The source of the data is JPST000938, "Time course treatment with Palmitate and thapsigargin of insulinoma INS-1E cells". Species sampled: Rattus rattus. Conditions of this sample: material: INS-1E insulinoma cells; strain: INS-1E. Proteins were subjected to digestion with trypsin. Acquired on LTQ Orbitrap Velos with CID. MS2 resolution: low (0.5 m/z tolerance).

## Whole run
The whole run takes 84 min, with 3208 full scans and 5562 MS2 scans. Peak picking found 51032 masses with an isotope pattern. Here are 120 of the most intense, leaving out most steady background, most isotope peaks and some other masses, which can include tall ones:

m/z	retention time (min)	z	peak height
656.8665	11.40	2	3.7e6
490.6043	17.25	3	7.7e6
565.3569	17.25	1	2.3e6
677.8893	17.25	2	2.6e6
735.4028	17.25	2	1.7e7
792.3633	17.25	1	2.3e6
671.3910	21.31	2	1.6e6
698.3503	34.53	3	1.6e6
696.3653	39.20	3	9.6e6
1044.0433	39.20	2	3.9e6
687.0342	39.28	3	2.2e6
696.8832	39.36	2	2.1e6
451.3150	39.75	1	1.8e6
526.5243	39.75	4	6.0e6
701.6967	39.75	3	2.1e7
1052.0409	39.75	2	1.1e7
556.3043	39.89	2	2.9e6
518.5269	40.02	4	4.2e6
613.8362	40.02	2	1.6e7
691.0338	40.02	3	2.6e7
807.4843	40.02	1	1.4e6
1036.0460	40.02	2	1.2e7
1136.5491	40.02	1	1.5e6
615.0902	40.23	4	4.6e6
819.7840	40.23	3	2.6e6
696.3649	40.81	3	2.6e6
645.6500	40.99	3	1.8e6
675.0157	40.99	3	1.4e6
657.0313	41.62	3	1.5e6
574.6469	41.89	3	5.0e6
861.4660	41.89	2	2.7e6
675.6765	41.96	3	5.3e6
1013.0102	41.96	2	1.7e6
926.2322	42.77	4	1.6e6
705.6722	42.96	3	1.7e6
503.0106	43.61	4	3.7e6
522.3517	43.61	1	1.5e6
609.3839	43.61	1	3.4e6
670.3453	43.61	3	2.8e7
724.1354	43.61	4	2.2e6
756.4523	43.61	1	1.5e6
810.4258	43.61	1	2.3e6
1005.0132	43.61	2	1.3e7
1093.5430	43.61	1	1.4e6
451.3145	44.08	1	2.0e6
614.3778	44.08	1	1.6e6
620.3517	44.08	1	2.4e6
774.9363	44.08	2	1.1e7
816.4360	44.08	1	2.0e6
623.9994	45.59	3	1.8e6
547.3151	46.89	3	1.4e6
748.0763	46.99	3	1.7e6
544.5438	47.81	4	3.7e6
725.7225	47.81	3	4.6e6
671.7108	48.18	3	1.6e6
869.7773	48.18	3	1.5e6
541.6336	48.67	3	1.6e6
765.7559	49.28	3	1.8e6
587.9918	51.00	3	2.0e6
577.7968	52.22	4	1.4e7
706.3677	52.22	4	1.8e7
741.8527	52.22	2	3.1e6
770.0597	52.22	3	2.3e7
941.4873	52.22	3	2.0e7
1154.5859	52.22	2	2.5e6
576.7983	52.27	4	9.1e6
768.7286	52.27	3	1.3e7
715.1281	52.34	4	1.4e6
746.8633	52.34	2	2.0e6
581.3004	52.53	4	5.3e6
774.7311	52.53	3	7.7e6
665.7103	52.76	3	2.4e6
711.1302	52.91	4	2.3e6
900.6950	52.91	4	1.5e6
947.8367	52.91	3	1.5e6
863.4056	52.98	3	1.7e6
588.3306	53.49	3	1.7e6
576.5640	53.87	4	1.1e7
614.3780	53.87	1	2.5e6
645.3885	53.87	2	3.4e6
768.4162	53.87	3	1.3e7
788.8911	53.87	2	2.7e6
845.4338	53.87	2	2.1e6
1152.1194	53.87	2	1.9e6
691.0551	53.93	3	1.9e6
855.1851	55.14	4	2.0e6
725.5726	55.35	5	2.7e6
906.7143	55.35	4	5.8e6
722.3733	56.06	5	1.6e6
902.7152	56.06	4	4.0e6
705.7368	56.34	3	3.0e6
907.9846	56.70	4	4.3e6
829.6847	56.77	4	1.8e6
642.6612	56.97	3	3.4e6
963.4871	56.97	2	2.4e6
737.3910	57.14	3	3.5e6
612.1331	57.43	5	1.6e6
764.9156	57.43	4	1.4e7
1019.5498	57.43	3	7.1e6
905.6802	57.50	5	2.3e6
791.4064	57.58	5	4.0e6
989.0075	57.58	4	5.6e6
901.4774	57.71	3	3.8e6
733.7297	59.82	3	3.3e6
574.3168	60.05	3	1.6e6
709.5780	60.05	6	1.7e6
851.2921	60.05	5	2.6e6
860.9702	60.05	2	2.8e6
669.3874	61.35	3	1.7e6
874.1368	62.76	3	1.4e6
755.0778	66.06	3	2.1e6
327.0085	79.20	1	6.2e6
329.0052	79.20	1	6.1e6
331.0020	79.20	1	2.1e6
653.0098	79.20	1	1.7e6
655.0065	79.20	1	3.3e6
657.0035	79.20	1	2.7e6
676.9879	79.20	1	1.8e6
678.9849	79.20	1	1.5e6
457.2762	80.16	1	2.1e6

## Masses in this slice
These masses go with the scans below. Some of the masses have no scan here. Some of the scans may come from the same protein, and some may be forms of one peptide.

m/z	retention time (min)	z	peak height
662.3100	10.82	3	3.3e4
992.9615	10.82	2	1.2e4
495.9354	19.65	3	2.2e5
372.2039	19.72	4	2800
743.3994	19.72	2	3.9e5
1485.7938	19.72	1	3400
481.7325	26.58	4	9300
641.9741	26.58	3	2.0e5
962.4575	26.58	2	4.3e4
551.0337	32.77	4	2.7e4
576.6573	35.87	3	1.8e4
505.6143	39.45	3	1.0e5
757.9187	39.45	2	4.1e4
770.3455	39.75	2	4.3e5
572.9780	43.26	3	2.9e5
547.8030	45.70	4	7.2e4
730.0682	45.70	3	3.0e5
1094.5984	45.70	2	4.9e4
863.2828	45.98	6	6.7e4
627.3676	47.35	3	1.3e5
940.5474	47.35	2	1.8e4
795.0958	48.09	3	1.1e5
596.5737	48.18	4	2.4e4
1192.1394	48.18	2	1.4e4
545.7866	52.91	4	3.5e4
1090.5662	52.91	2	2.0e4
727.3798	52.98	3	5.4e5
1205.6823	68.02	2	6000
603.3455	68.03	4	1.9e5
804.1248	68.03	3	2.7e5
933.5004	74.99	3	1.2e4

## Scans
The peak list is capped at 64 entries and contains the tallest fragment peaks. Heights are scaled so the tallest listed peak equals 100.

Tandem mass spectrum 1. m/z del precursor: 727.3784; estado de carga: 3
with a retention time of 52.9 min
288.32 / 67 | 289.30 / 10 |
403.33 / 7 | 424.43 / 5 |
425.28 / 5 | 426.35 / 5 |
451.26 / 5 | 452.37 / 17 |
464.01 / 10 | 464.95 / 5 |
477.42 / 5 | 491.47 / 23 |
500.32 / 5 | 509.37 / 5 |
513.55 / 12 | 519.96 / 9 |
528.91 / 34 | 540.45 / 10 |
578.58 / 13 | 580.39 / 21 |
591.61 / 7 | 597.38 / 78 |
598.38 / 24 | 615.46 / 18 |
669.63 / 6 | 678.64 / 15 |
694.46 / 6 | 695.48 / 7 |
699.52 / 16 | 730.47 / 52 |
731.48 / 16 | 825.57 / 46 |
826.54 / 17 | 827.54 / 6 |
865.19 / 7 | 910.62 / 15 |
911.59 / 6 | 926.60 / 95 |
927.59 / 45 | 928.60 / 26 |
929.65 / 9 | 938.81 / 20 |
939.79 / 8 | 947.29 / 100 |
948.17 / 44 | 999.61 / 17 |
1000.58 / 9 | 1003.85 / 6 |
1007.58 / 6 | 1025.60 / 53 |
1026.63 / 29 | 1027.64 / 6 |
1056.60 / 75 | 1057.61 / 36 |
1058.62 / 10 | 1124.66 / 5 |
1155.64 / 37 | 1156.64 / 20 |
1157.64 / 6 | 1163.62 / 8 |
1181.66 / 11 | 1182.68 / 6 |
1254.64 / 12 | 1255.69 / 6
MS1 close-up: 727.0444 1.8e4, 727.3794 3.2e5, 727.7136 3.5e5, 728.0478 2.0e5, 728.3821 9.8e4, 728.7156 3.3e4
Proposed peptide: [iTRAQ8plex]-FYDPTAGVVTLDGHDLR (confidence 0.99)
Protein: Mitochondrial potassium channel ATP-binding subunit (Abcb8, Q5RKI8, Rattus norvegicus)
Assignments: 288.32: y2, 403.33: y3, 424.43: a1, 452.37: b1, 464.01: y8^2, 513.55: y9^2, 540.45: y4, 578.58: b8^2, 580.39: y5-NH3, 591.61: y11^2, 597.38: y5, 598.38: y5 iso1, 615.46: b2, 669.63: b10-H2O^2, 678.64: b10^2, 694.46: y6-H2O, 695.48: y6-NH3, 730.47: b3, 731.48: b3 iso1, 825.57: y7, 826.54: y7 iso1, 827.54: b4, 865.19: y16^2, 910.62: b5-H2O, 911.59: b5-H2O iso1, 926.60: y8, 927.59: y8 iso1, 947.29: b15^2, 999.61: b6, 1000.58: b6 iso1, 1003.85: b16^2, 1007.58: y9-H2O, 1025.60: y9, 1026.63: y9 iso1, 1056.60: b7, 1057.61: b7 iso1, 1124.66: y10, 1155.64: b8, 1156.64: b8 iso1, 1181.66: y11, 1182.68: y11 iso1, 1254.64: b9, 1255.69: b9 iso1

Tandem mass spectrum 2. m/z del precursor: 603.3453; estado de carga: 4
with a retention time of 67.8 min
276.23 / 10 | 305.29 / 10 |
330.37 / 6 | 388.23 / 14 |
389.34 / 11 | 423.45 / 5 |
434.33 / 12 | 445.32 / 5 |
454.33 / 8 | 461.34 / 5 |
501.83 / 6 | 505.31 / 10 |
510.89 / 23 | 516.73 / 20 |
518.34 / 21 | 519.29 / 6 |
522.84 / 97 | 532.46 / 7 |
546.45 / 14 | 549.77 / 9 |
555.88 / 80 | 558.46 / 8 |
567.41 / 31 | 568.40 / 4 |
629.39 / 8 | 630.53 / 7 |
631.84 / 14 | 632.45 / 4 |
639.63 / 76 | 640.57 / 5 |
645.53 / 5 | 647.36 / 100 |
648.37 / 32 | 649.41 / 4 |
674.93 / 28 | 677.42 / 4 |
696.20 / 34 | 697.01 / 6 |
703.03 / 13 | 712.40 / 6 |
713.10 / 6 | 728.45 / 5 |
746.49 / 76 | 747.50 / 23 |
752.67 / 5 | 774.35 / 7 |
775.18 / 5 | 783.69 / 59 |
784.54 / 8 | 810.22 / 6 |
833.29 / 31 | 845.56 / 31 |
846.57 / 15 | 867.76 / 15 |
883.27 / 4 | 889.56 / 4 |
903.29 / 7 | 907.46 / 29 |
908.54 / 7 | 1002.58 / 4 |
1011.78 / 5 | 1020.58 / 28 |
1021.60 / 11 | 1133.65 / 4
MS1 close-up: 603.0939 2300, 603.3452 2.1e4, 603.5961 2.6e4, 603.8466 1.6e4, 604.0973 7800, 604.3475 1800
Proposed peptide: [iTRAQ8plex]-EATADDLIK[iTRAQ8plex]VVEELTR (confidence 0.99)
Protein: Damage-specific DNA binding protein 1 (Ddb1, A0ABK0LHY0, Rattus norvegicus)
Assignments: 276.23: y2, 389.34: y3, 423.45: y7^2, 434.33: b1, 454.33: b6^2, 505.31: b2, 510.89: b7^2, 518.34: y4, 519.29: y4 iso1, 558.46: b8-H2O^2, 567.41: b8^2, 629.39: y5-H2O, 639.63: y8^2, 647.36: y5, 648.37: y5 iso1, 677.42: b4, 696.20: y9^2, 728.45: y6-H2O, 746.49: y6, 747.50: y6 iso1, 752.67: y10^2, 783.69: b9^2, 810.22: y11^2, 833.29: b10^2, 845.56: y7, 846.57: y7 iso1, 867.76: y12^2, 889.56: b6-H2O, 903.29: y13^2, 907.46: b6, 908.54: b6 iso1, 1011.78: b13^2, 1020.58: b7, 1021.60: b7 iso1, 1133.65: b8

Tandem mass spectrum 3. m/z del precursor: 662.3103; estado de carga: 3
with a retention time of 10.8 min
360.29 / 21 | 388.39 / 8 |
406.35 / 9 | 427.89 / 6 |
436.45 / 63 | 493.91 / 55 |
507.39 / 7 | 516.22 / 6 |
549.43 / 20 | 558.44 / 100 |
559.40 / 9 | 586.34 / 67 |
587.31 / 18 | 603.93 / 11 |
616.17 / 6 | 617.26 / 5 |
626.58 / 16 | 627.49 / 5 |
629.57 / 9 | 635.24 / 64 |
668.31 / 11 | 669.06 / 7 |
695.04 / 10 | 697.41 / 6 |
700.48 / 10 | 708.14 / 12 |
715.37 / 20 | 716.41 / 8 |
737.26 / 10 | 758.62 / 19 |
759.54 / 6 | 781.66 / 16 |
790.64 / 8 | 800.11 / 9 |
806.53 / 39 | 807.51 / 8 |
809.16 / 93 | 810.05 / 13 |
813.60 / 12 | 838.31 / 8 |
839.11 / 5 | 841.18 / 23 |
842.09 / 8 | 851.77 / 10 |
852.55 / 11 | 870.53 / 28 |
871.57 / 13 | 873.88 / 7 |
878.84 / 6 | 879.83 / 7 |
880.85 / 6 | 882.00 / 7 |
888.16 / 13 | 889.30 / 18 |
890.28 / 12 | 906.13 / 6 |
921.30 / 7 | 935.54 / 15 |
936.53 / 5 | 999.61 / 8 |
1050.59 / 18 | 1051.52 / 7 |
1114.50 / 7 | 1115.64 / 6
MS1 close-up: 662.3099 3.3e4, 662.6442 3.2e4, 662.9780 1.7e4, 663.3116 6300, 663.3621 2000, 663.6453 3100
Proposed peptide: [iTRAQ8plex]-TTM[Oxidation]TDEDREPENAR (confidence 0.99)
Protein: AT-rich interactive domain-containing protein 3 (Arid3a, B5DEX9, Rattus norvegicus)
Assignments: 360.29: y3, 406.35: b1, 436.45: y7^2, 493.91: y8^2, 507.39: b2, 558.44: y9^2, 586.34: y5, 587.31: y5 iso1, 697.41: y6-H2O, 700.48: b9^2, 715.37: y6, 716.41: y6 iso1, 790.64: y13^2, 813.60: b11^2, 852.55: b5-H2O, 870.53: b5, 906.13: b13^2, 999.61: b6, 1114.50: b7

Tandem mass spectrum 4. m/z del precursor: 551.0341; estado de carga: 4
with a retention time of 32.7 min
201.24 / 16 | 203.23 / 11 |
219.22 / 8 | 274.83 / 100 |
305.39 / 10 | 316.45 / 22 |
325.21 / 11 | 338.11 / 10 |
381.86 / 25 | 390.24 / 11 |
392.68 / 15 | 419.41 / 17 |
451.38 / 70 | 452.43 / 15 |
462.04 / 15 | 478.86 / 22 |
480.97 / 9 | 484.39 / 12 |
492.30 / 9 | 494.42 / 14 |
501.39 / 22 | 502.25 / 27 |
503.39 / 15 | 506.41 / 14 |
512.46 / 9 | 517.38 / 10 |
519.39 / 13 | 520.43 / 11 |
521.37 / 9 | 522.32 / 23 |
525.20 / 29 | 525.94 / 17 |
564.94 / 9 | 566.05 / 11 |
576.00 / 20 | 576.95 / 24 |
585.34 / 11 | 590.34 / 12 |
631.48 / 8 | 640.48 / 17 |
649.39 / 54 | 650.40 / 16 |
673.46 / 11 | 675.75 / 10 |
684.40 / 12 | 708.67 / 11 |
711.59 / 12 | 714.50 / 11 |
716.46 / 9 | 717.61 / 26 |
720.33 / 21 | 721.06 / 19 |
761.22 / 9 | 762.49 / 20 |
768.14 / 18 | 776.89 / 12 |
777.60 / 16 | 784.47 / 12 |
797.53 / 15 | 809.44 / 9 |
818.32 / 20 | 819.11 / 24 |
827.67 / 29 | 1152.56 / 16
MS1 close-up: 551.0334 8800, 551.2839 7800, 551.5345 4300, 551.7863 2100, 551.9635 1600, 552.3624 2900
Proposed peptide: [iTRAQ8plex]-NTELC[Carbamidomethyl]ETPTTSDPK[iTRAQ8plex] (confidence 0.99)
Protein: UBX domain-containing protein 4 (Ubxn4, Q5HZY0, Rattus norvegicus)
Assignments: 274.83: y2^2, 419.41: b1, 451.38: y1, 452.43: y1 iso1, 492.30: a2, 502.25: b2-H2O, 525.20: y7^2, 576.00: y8^2, 576.95: b7^2, 631.48: b3-H2O or y9-H2O^2, 640.48: y9^2, 649.39: b3, 650.40: b3 iso1, 720.33: y10^2, 762.49: b4, 776.89: y11^2, 827.67: b12^2, 1152.56: b7

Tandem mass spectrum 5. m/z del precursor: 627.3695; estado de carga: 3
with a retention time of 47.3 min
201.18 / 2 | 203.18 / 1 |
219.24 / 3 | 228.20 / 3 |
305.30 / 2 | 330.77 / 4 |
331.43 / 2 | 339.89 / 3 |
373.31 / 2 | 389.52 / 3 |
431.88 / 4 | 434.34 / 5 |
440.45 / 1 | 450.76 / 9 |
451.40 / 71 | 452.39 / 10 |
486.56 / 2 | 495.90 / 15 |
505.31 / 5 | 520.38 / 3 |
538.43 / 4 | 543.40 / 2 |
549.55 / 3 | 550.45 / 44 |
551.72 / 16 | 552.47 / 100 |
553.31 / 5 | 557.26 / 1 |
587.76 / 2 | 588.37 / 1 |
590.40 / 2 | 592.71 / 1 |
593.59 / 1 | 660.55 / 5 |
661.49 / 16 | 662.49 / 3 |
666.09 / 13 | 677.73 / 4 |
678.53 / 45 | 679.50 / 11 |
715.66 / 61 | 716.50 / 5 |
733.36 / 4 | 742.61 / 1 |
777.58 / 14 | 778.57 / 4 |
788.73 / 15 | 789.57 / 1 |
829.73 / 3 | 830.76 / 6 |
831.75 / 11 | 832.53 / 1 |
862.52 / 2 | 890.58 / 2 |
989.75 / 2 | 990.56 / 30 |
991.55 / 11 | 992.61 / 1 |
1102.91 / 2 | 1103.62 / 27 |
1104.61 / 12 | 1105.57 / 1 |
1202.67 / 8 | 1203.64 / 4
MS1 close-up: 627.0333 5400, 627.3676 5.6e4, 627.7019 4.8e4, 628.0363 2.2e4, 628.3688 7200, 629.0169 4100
Proposed peptide: [iTRAQ8plex]-EALDEQLVQVK[iTRAQ8plex] (confidence 0.99)
Protein: Janus kinase and microtubule-interacting protein 1 (Jakmip1, Q3SWS9, Rattus norvegicus)
Assignments: 339.89: y3^2, 389.52: y4^2, 431.88: b5^2, 451.40: y1, 452.39: y1 iso1, 495.90: b6^2, 505.31: b2, 543.40: b7-H2O^2, 550.45: y2, 552.47: b7^2, 660.55: y3-H2O, 661.49: y3-NH3, 662.49: y3-NH3 iso1, 666.09: b9^2, 678.53: y3, 679.50: y3 iso1, 715.66: b10^2, 733.36: b4, 777.58: y4, 778.57: y4 iso1, 862.52: b5, 990.56: b6, 991.55: b6 iso1, 1103.62: b7, 1104.61: b7 iso1, 1202.67: b8, 1203.64: b8 iso1

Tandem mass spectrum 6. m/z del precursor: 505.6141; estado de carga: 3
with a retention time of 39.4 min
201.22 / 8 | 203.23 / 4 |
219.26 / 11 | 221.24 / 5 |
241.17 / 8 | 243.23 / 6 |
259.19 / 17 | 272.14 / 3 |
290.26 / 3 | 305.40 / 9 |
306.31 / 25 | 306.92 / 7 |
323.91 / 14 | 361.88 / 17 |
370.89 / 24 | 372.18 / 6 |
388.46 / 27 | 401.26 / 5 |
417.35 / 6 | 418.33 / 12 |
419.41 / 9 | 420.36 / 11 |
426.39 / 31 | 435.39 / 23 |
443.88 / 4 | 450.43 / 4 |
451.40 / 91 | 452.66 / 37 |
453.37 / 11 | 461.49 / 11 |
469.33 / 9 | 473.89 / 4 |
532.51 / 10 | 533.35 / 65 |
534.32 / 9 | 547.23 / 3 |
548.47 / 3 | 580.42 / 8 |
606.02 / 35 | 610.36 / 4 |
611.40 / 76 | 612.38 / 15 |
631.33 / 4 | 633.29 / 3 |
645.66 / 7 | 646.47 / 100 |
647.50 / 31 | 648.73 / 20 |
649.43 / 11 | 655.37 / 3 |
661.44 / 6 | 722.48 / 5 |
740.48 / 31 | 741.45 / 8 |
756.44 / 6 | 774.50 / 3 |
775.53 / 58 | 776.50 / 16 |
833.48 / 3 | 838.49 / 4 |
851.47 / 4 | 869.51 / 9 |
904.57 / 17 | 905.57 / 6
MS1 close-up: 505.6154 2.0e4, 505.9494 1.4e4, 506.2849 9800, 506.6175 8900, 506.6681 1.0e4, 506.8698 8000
Proposed peptide: [iTRAQ8plex]-DLLEEC[Carbamidomethyl]K[iTRAQ8plex] (confidence 0.99)
Protein: Ubiquitin carboxyl-terminal hydrolase 7 (Usp7, Q4VSI4, Rattus norvegicus)
Assignments: 306.31: y2^2, 323.91: b3^2, 370.89: y3^2, 388.46: b4^2, 420.36: b1, 426.39: y4-H2O^2, 435.39: y4^2, 443.88: b5-H2O^2, 451.40: y1, 452.66: b5^2, 533.35: b2, 534.32: b2 iso1, 548.47: y6^2, 611.40: y2, 612.38: y2 iso1, 646.47: b3, 647.50: b3 iso1, 722.48: y3-H2O, 740.48: y3, 741.45: y3 iso1, 775.53: b4, 776.50: b4 iso1, 851.47: y4-H2O, 869.51: y4, 904.57: b5, 905.57: b5 iso1

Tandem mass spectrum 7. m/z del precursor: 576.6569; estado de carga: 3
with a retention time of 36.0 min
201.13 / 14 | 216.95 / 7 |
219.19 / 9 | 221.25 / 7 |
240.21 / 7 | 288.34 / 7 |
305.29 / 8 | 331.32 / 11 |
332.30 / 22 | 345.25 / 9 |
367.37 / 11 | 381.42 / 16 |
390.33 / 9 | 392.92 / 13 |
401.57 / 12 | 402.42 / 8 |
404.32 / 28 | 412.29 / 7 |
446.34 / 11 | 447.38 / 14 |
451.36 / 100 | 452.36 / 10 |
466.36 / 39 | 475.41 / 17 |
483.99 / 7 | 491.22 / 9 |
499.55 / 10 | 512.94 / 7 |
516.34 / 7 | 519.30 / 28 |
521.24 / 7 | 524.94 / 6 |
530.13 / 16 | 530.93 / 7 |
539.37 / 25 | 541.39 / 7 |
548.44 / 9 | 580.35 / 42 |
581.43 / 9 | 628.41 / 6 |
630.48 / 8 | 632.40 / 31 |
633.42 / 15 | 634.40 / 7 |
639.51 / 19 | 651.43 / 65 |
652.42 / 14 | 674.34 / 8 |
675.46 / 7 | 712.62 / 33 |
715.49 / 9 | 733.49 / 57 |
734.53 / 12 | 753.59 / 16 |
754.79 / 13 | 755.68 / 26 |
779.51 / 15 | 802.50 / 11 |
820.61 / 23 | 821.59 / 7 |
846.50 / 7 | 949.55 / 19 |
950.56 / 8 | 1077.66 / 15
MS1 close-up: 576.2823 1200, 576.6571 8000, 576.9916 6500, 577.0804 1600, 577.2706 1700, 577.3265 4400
Proposed peptide: [iTRAQ8plex]-VDLTSEQAEK[iTRAQ8plex] (confidence 0.99)
Protein: Family with sequence similarity 98, member B (Fam98b, D4AE02, Rattus norvegicus)
Assignments: 367.37: b4^2, 390.33: y4^2, 404.32: b1, 451.36: y1, 452.36: y1 iso1, 466.36: b6-H2O^2, 475.41: b6^2, 519.30: b2, 539.37: b7^2, 580.35: y2, 581.43: y2 iso1, 630.48: b9-H2O^2, 632.40: b3, 639.51: b9^2, 651.43: y3, 652.42: y3 iso1, 715.49: b4-H2O, 733.49: b4, 734.53: b4 iso1, 779.51: y4, 802.50: b5-H2O, 820.61: b5, 821.59: b5 iso1, 949.55: b6, 950.56: b6 iso1, 1077.66: b7

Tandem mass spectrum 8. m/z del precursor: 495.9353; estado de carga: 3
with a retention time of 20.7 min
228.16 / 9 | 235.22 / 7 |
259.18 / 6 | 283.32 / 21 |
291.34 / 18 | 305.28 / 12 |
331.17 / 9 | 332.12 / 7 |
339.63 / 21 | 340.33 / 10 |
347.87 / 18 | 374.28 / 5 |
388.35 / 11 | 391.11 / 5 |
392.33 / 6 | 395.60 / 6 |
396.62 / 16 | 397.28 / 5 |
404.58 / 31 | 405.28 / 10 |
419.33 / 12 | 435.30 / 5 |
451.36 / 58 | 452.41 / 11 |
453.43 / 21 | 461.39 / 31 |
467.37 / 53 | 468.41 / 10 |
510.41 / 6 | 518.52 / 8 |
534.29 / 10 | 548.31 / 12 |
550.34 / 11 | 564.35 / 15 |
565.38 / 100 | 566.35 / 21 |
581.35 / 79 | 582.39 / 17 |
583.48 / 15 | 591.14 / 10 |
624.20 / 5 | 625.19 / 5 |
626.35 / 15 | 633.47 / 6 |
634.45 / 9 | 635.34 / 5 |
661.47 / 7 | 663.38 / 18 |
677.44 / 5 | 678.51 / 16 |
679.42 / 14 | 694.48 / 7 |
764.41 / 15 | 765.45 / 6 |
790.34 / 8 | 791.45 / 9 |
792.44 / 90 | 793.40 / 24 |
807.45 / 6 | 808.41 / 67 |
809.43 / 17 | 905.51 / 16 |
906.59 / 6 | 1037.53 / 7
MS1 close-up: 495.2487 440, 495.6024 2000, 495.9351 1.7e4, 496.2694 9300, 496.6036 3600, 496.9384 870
Proposed peptide: [iTRAQ8plex]-YPEPEDK[iTRAQ8plex] (confidence 0.85); else another sequence or form (confidence 0.15)
Protein: Malic enzyme (Me2, A0A0G2K502, Rattus norvegicus)
Assignments: 396.62: y4^2 or b4^2, 451.36: y1, 452.41: y1 iso1, 461.39: y5^2, 518.52: b6^2, 565.38: b2, 694.48: b3, 791.45: b4, 792.44: y4, 793.40: y4 iso1

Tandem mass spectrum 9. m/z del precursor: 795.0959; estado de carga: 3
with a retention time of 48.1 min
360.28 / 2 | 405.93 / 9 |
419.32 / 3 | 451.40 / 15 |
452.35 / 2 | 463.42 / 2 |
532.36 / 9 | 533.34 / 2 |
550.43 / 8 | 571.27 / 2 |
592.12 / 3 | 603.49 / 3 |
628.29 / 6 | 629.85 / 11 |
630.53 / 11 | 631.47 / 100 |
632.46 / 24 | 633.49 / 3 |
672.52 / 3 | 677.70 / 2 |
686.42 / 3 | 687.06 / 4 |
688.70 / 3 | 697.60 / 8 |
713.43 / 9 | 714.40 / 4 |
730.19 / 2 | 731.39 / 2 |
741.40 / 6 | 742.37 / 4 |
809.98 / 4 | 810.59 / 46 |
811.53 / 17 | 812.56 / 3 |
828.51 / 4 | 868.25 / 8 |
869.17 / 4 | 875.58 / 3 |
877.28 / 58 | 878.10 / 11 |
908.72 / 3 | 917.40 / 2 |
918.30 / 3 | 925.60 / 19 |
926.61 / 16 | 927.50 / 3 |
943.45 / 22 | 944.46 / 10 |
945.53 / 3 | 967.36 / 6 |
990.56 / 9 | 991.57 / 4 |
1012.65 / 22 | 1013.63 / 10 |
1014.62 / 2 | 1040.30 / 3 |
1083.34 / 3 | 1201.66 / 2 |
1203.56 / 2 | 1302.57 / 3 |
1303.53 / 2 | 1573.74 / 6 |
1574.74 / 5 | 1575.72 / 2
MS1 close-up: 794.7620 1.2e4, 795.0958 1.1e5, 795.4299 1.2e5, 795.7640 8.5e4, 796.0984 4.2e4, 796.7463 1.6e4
Proposed peptide: [iTRAQ8plex]-NLVPM[Oxidation]DPNGLSDPYVK[iTRAQ8plex] (confidence 0.99)
Protein: Protein kinase C beta type (Prkcb, P68403, Rattus norvegicus)
Assignments: 405.93: y4^2, 419.32: b1, 451.40: y1, 452.35: y1 iso1, 463.42: y5^2, 532.36: b2, 533.34: b2 iso1, 550.43: y2, 592.12: y8^2, 603.49: a3, 629.85: b9^2, 631.47: b3, 632.46: b3 iso1, 686.42: b10^2, 697.60: y10^2, 713.43: y3, 714.40: y3 iso1, 810.59: y4, 811.53: y4 iso1, 828.51: y12^2, 875.58: b5, 877.28: y13^2, 925.60: y5, 990.56: b6, 991.57: b6 iso1, 1012.65: y6, 1013.63: y6 iso1, 1201.66: b8, 1573.74: b12, 1574.74: b12 iso1

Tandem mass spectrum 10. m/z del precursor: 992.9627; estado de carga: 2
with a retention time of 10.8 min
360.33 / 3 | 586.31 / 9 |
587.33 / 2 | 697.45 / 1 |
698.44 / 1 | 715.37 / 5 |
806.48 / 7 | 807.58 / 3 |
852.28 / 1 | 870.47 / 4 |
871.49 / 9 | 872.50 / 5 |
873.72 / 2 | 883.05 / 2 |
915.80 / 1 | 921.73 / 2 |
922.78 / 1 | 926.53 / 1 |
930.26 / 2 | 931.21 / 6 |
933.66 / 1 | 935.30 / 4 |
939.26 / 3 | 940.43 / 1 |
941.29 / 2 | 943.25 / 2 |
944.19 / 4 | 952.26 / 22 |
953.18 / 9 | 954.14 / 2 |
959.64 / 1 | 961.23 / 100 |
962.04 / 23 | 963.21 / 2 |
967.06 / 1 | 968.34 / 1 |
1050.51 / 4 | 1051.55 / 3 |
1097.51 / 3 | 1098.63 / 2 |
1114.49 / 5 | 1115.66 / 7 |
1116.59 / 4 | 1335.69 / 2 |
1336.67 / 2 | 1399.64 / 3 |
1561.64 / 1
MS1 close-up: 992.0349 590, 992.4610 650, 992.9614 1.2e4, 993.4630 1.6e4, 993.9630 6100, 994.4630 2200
Same neutral mass as scan 3, at another charge and at about the same time. Shared peaks include that scan's b5, b7, y3, y5 and y6.
Proposed peptide: [iTRAQ8plex]-TTM[Oxidation]TDEDREPENAR (confidence 0.90)
Protein: AT-rich interactive domain-containing protein 3 (Arid3a, B5DEX9, Rattus norvegicus)
Assignments: 360.33: y3, 586.31: y5, 587.33: y5 iso1, 715.37: y6, 870.47: b5, 871.49: y7, 872.50: y7 iso1, 1114.49: b7, 1115.66: y9, 1116.59: y9 iso1, 1399.64: b9, 1561.64: y13-H2O

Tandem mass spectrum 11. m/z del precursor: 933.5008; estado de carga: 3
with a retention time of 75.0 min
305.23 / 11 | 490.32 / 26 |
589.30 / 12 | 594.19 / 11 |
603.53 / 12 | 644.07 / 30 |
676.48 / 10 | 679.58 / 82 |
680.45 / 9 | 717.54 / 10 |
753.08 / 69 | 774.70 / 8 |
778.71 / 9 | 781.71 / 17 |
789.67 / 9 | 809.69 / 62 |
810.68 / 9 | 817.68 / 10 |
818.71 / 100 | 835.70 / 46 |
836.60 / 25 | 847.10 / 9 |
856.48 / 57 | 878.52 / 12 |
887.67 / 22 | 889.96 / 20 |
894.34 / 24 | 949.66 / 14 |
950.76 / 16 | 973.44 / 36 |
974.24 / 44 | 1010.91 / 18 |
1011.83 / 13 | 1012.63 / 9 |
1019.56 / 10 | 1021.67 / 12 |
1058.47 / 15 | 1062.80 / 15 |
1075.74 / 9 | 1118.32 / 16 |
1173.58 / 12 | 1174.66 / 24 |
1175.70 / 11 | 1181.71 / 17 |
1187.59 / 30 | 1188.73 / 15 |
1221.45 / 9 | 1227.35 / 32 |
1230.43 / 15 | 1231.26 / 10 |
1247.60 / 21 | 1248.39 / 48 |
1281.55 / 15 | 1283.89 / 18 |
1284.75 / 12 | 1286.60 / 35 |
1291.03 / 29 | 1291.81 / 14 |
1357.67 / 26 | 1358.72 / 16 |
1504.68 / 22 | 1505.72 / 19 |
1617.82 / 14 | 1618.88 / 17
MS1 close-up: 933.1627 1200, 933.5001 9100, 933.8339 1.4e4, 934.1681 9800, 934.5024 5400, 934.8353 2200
Proposed peptide: [iTRAQ8plex]-FSDQEFEVAFLC[Carbamidomethyl]SVGK[iTRAQ8plex]LLT (confidence 0.99)
Protein: GDP-Man:Man(3)GlcNAc(2)-PP-Dol alpha-1,2-mannosyltransferase (Alg11, A6IW88, Rattus norvegicus)
Assignments: 644.07: b8^2, 679.58: b9^2, 753.08: b10^2, 809.69: b11^2, 835.70: y5, 836.60: y5 iso1, 894.34: b5-NH3, 973.44: b14-H2O^2, 1010.91: b15^2, 1021.67: y7, 1058.47: b6, 1181.71: y8, 1187.59: b7, 1188.73: b7 iso1, 1227.35: b16^2, 1283.89: b17^2, 1286.60: b8, 1357.67: b9, 1358.72: b9 iso1, 1504.68: b10, 1505.72: b10 iso1, 1617.82: b11, 1618.88: b11 iso1

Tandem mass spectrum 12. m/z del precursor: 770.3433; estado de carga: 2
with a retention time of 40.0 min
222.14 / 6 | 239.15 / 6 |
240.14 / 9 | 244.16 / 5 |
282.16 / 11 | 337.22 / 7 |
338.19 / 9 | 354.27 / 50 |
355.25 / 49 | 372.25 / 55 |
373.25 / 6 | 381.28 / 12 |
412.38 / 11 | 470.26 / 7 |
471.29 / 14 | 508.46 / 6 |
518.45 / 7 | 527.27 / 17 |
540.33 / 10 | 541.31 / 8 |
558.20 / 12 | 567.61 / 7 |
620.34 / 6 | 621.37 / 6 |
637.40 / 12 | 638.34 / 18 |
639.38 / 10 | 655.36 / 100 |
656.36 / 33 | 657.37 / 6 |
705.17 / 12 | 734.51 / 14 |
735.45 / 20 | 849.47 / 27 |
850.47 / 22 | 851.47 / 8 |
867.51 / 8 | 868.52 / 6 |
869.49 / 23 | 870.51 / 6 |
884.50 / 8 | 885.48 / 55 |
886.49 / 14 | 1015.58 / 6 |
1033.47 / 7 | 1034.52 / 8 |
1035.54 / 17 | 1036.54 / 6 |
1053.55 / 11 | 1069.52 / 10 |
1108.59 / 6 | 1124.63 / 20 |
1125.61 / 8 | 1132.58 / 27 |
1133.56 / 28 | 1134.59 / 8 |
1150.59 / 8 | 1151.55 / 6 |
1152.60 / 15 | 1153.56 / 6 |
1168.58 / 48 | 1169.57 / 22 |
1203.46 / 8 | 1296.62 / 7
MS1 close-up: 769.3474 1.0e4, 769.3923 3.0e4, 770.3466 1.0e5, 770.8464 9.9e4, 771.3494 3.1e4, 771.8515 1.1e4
Proposed peptide: unknown

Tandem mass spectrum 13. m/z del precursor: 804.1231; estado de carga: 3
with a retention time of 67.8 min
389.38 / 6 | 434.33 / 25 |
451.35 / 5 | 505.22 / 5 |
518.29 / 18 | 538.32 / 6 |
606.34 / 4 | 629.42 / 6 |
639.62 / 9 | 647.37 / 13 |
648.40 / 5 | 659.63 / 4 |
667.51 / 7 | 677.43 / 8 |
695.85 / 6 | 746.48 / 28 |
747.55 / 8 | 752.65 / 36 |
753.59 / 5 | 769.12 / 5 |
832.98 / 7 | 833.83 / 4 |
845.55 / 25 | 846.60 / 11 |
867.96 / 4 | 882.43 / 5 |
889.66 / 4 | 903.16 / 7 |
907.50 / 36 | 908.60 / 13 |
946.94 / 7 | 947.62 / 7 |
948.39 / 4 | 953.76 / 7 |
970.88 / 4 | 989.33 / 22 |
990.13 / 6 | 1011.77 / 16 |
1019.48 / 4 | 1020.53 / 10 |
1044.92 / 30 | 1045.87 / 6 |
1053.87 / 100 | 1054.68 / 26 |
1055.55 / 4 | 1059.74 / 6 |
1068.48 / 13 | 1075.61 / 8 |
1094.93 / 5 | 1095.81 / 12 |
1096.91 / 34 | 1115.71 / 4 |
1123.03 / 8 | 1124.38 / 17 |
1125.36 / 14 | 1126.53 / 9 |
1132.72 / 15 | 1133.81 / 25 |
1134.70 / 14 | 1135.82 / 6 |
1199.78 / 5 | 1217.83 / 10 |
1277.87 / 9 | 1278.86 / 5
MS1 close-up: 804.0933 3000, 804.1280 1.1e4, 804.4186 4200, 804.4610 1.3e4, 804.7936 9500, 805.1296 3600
The same neutral mass as scan 2, in a different charge state and at about the same time. Shared peaks include that scan's y3, y4, y5, y6, y7, y8^2, y10^2 and y13^2.
Proposed peptide: [iTRAQ8plex]-EATADDLIK[iTRAQ8plex]VVEELTR (confidence 0.99)
Protein: Damage-specific DNA binding protein 1 (Ddb1, A0ABK0LHY0, Rattus norvegicus)
Assignments: 389.38: y3, 434.33: b1, 505.22: b2, 518.29: y4, 606.34: b3, 629.42: y5-H2O, 639.62: y8^2, 647.37: y5, 648.40: y5 iso1, 677.43: b4, 746.48: y6, 747.55: y6 iso1, 752.65: y10^2, 832.98: b10^2, 845.55: y7, 846.60: y7 iso1, 903.16: y13^2, 907.50: b6, 908.60: b6 iso1, 953.76: y14^2, 989.33: y15^2, 1011.77: b13^2, 1020.53: b7, 1068.48: b14^2, 1133.81: b8, 1134.70: b8 iso1, 1277.87: y8, 1278.86: y8 iso1

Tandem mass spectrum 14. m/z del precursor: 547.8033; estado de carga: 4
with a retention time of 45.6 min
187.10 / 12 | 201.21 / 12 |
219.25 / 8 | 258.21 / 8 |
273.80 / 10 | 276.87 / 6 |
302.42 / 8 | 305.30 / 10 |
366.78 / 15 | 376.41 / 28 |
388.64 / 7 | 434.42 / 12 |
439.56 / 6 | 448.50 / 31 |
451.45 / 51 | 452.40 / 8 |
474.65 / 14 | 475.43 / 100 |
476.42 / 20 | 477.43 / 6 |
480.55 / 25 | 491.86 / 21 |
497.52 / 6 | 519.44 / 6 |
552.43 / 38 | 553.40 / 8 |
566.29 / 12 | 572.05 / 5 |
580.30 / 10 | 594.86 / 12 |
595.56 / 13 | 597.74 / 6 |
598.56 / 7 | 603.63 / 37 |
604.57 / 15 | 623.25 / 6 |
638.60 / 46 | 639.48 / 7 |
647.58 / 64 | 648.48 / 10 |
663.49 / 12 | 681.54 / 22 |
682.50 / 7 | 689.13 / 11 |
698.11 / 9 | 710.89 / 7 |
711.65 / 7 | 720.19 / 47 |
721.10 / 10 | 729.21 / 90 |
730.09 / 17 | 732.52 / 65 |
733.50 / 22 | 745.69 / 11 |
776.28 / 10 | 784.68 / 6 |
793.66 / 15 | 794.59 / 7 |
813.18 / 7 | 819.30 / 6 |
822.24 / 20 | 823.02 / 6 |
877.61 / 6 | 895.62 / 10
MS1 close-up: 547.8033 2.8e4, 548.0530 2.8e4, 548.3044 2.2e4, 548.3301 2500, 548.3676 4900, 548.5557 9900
Proposed peptide: [iTRAQ8plex]-AVAGEYSDPVTLETK[iTRAQ8plex] (confidence 0.99)
Protein: Fibronectin type III and SPRY domain containing 1-like (Fsd1l, A0A0G2JZ60, Rattus norvegicus)
Assignments: 276.87: y2^2, 376.41: b1, 434.42: y1-NH3, 448.50: y5^2 or b6^2, 451.45: y1, 452.40: y1 iso1, 475.43: b2, 476.42: b2 iso1, 491.86: b7^2, 552.43: y2, 553.40: y2 iso1, 603.63: b4 or y8^2, 638.60: b10-H2O^2 or y9-H2O^2, 647.58: b10^2 or y9^2, 663.49: y3-H2O, 681.54: y3, 682.50: y3 iso1, 689.13: b11-H2O^2, 698.11: b11^2, 720.19: y10-H2O^2, 729.21: y10^2, 732.52: b5, 733.50: b5 iso1, 745.69: b12-H2O^2, 784.68: y11-H2O^2, 793.66: y11^2, 813.18: y12-H2O^2, 822.24: y12^2, 895.62: y5 or b6

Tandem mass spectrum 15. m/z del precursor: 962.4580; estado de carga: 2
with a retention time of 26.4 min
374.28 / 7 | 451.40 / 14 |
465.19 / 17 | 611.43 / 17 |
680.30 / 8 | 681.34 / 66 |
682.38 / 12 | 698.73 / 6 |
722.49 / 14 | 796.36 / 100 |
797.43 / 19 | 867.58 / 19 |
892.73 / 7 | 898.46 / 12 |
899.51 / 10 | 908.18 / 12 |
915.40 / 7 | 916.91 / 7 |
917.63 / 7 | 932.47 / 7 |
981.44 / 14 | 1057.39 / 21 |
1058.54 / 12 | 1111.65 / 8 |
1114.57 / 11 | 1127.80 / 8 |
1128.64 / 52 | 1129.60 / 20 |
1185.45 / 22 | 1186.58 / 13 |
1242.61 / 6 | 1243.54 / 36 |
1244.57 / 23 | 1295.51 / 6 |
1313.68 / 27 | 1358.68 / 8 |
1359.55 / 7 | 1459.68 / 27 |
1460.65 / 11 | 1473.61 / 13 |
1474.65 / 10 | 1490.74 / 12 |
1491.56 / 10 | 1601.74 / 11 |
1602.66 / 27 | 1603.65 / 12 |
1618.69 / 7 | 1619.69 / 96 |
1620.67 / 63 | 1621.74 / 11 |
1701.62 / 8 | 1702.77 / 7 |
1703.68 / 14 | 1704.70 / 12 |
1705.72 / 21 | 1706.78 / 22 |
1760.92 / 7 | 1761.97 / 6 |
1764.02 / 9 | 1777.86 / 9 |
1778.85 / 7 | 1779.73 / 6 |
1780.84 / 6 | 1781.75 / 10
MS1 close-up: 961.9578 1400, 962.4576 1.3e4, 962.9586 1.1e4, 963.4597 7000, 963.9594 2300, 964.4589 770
Proposed peptide: [iTRAQ8plex]-C[Carbamidomethyl]TDDFNGAQC[Carbamidomethyl]K[iTRAQ8plex] (confidence 0.99)
Protein: 26S proteasome regulatory subunit 6A (Psmc3, Q63569, Rattus norvegicus)
Assignments: 451.40: y1, 465.19: b1, 611.43: y2, 681.34: b3, 682.38: b3 iso1, 722.49: y3-NH3, 796.36: b4, 797.43: b4 iso1, 867.58: y5, 915.40: a5, 981.44: y6, 1057.39: b6, 1058.54: b6 iso1, 1111.65: y7-NH3, 1114.57: b7, 1128.64: y7, 1129.60: y7 iso1, 1185.45: b8, 1186.58: b8 iso1, 1243.54: y8, 1244.57: y8 iso1, 1295.51: b9-H2O, 1313.68: b9, 1358.68: y9, 1359.55: y9 iso1, 1459.68: y10, 1460.65: y10 iso1, 1473.61: b10, 1474.65: b10 iso1

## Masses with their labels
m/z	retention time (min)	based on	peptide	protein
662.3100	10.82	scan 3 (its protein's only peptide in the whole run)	[iTRAQ8plex]-TTM[Oxidation]TDEDREPENAR	Arid3a (rests on one peptide)
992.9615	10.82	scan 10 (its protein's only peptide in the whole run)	[iTRAQ8plex]-TTM[Oxidation]TDEDREPENAR	Arid3a (rests on one peptide)
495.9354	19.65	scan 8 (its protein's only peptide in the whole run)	[iTRAQ8plex]-YPEPEDK[iTRAQ8plex]	Me2 (rests on one peptide)
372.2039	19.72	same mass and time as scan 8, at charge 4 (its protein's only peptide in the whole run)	[iTRAQ8plex]-YPEPEDK[iTRAQ8plex]	Me2 (rests on one peptide)
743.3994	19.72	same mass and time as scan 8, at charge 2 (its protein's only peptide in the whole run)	[iTRAQ8plex]-YPEPEDK[iTRAQ8plex]	Me2 (rests on one peptide)
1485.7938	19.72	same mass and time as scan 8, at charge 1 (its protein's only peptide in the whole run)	[iTRAQ8plex]-YPEPEDK[iTRAQ8plex]	Me2 (rests on one peptide)
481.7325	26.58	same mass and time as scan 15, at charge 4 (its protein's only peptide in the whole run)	[iTRAQ8plex]-C[Carbamidomethyl]TDDFNGAQC[Carbamidomethyl]K[iTRAQ8plex]	Psmc3 (rests on one peptide)
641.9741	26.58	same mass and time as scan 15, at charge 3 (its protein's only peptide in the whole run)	[iTRAQ8plex]-C[Carbamidomethyl]TDDFNGAQC[Carbamidomethyl]K[iTRAQ8plex]	Psmc3 (rests on one peptide)
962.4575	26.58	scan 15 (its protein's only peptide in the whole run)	[iTRAQ8plex]-C[Carbamidomethyl]TDDFNGAQC[Carbamidomethyl]K[iTRAQ8plex]	Psmc3 (rests on one peptide)
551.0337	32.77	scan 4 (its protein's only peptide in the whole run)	[iTRAQ8plex]-NTELC[Carbamidomethyl]ETPTTSDPK[iTRAQ8plex]	Ubxn4 (rests on one peptide)
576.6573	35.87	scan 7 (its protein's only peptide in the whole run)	[iTRAQ8plex]-VDLTSEQAEK[iTRAQ8plex]	Fam98b (rests on one peptide)
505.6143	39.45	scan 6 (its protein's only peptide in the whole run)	[iTRAQ8plex]-DLLEEC[Carbamidomethyl]K[iTRAQ8plex]	Usp7 (rests on one peptide)
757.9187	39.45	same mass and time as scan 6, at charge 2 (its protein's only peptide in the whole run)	[iTRAQ8plex]-DLLEEC[Carbamidomethyl]K[iTRAQ8plex]	Usp7 (rests on one peptide)
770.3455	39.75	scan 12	not assigned	-
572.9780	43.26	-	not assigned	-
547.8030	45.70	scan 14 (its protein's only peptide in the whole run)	[iTRAQ8plex]-AVAGEYSDPVTLETK[iTRAQ8plex]	Fsd1l (rests on one peptide)
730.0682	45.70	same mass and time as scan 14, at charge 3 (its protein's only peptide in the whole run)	[iTRAQ8plex]-AVAGEYSDPVTLETK[iTRAQ8plex]	Fsd1l (rests on one peptide)
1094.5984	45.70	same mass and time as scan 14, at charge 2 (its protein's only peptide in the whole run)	[iTRAQ8plex]-AVAGEYSDPVTLETK[iTRAQ8plex]	Fsd1l (rests on one peptide)
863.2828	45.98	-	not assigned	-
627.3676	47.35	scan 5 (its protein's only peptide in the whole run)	[iTRAQ8plex]-EALDEQLVQVK[iTRAQ8plex]	Jakmip1 (rests on one peptide)
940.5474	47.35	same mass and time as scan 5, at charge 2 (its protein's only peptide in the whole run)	[iTRAQ8plex]-EALDEQLVQVK[iTRAQ8plex]	Jakmip1 (rests on one peptide)
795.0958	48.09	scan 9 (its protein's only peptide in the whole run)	[iTRAQ8plex]-NLVPM[Oxidation]DPNGLSDPYVK[iTRAQ8plex]	Prkcb (rests on one peptide)
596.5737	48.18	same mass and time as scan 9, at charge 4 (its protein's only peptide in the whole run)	[iTRAQ8plex]-NLVPM[Oxidation]DPNGLSDPYVK[iTRAQ8plex]	Prkcb (rests on one peptide)
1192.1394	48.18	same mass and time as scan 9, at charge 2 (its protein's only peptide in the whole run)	[iTRAQ8plex]-NLVPM[Oxidation]DPNGLSDPYVK[iTRAQ8plex]	Prkcb (rests on one peptide)
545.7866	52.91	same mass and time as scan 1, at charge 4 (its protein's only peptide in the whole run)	[iTRAQ8plex]-FYDPTAGVVTLDGHDLR	Abcb8 (rests on one peptide)
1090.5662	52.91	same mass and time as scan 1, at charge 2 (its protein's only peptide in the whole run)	[iTRAQ8plex]-FYDPTAGVVTLDGHDLR	Abcb8 (rests on one peptide)
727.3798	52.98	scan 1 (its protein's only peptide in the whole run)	[iTRAQ8plex]-FYDPTAGVVTLDGHDLR	Abcb8 (rests on one peptide)
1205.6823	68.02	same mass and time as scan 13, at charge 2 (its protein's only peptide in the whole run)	[iTRAQ8plex]-EATADDLIK[iTRAQ8plex]VVEELTR	Ddb1 (rests on one peptide)
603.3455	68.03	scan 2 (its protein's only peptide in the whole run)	[iTRAQ8plex]-EATADDLIK[iTRAQ8plex]VVEELTR	Ddb1 (rests on one peptide)
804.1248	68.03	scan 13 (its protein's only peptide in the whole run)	[iTRAQ8plex]-EATADDLIK[iTRAQ8plex]VVEELTR	Ddb1 (rests on one peptide)
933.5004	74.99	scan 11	[iTRAQ8plex]-FSDQEFEVAFLC[Carbamidomethyl]SVGK[iTRAQ8plex]LLT	Alg11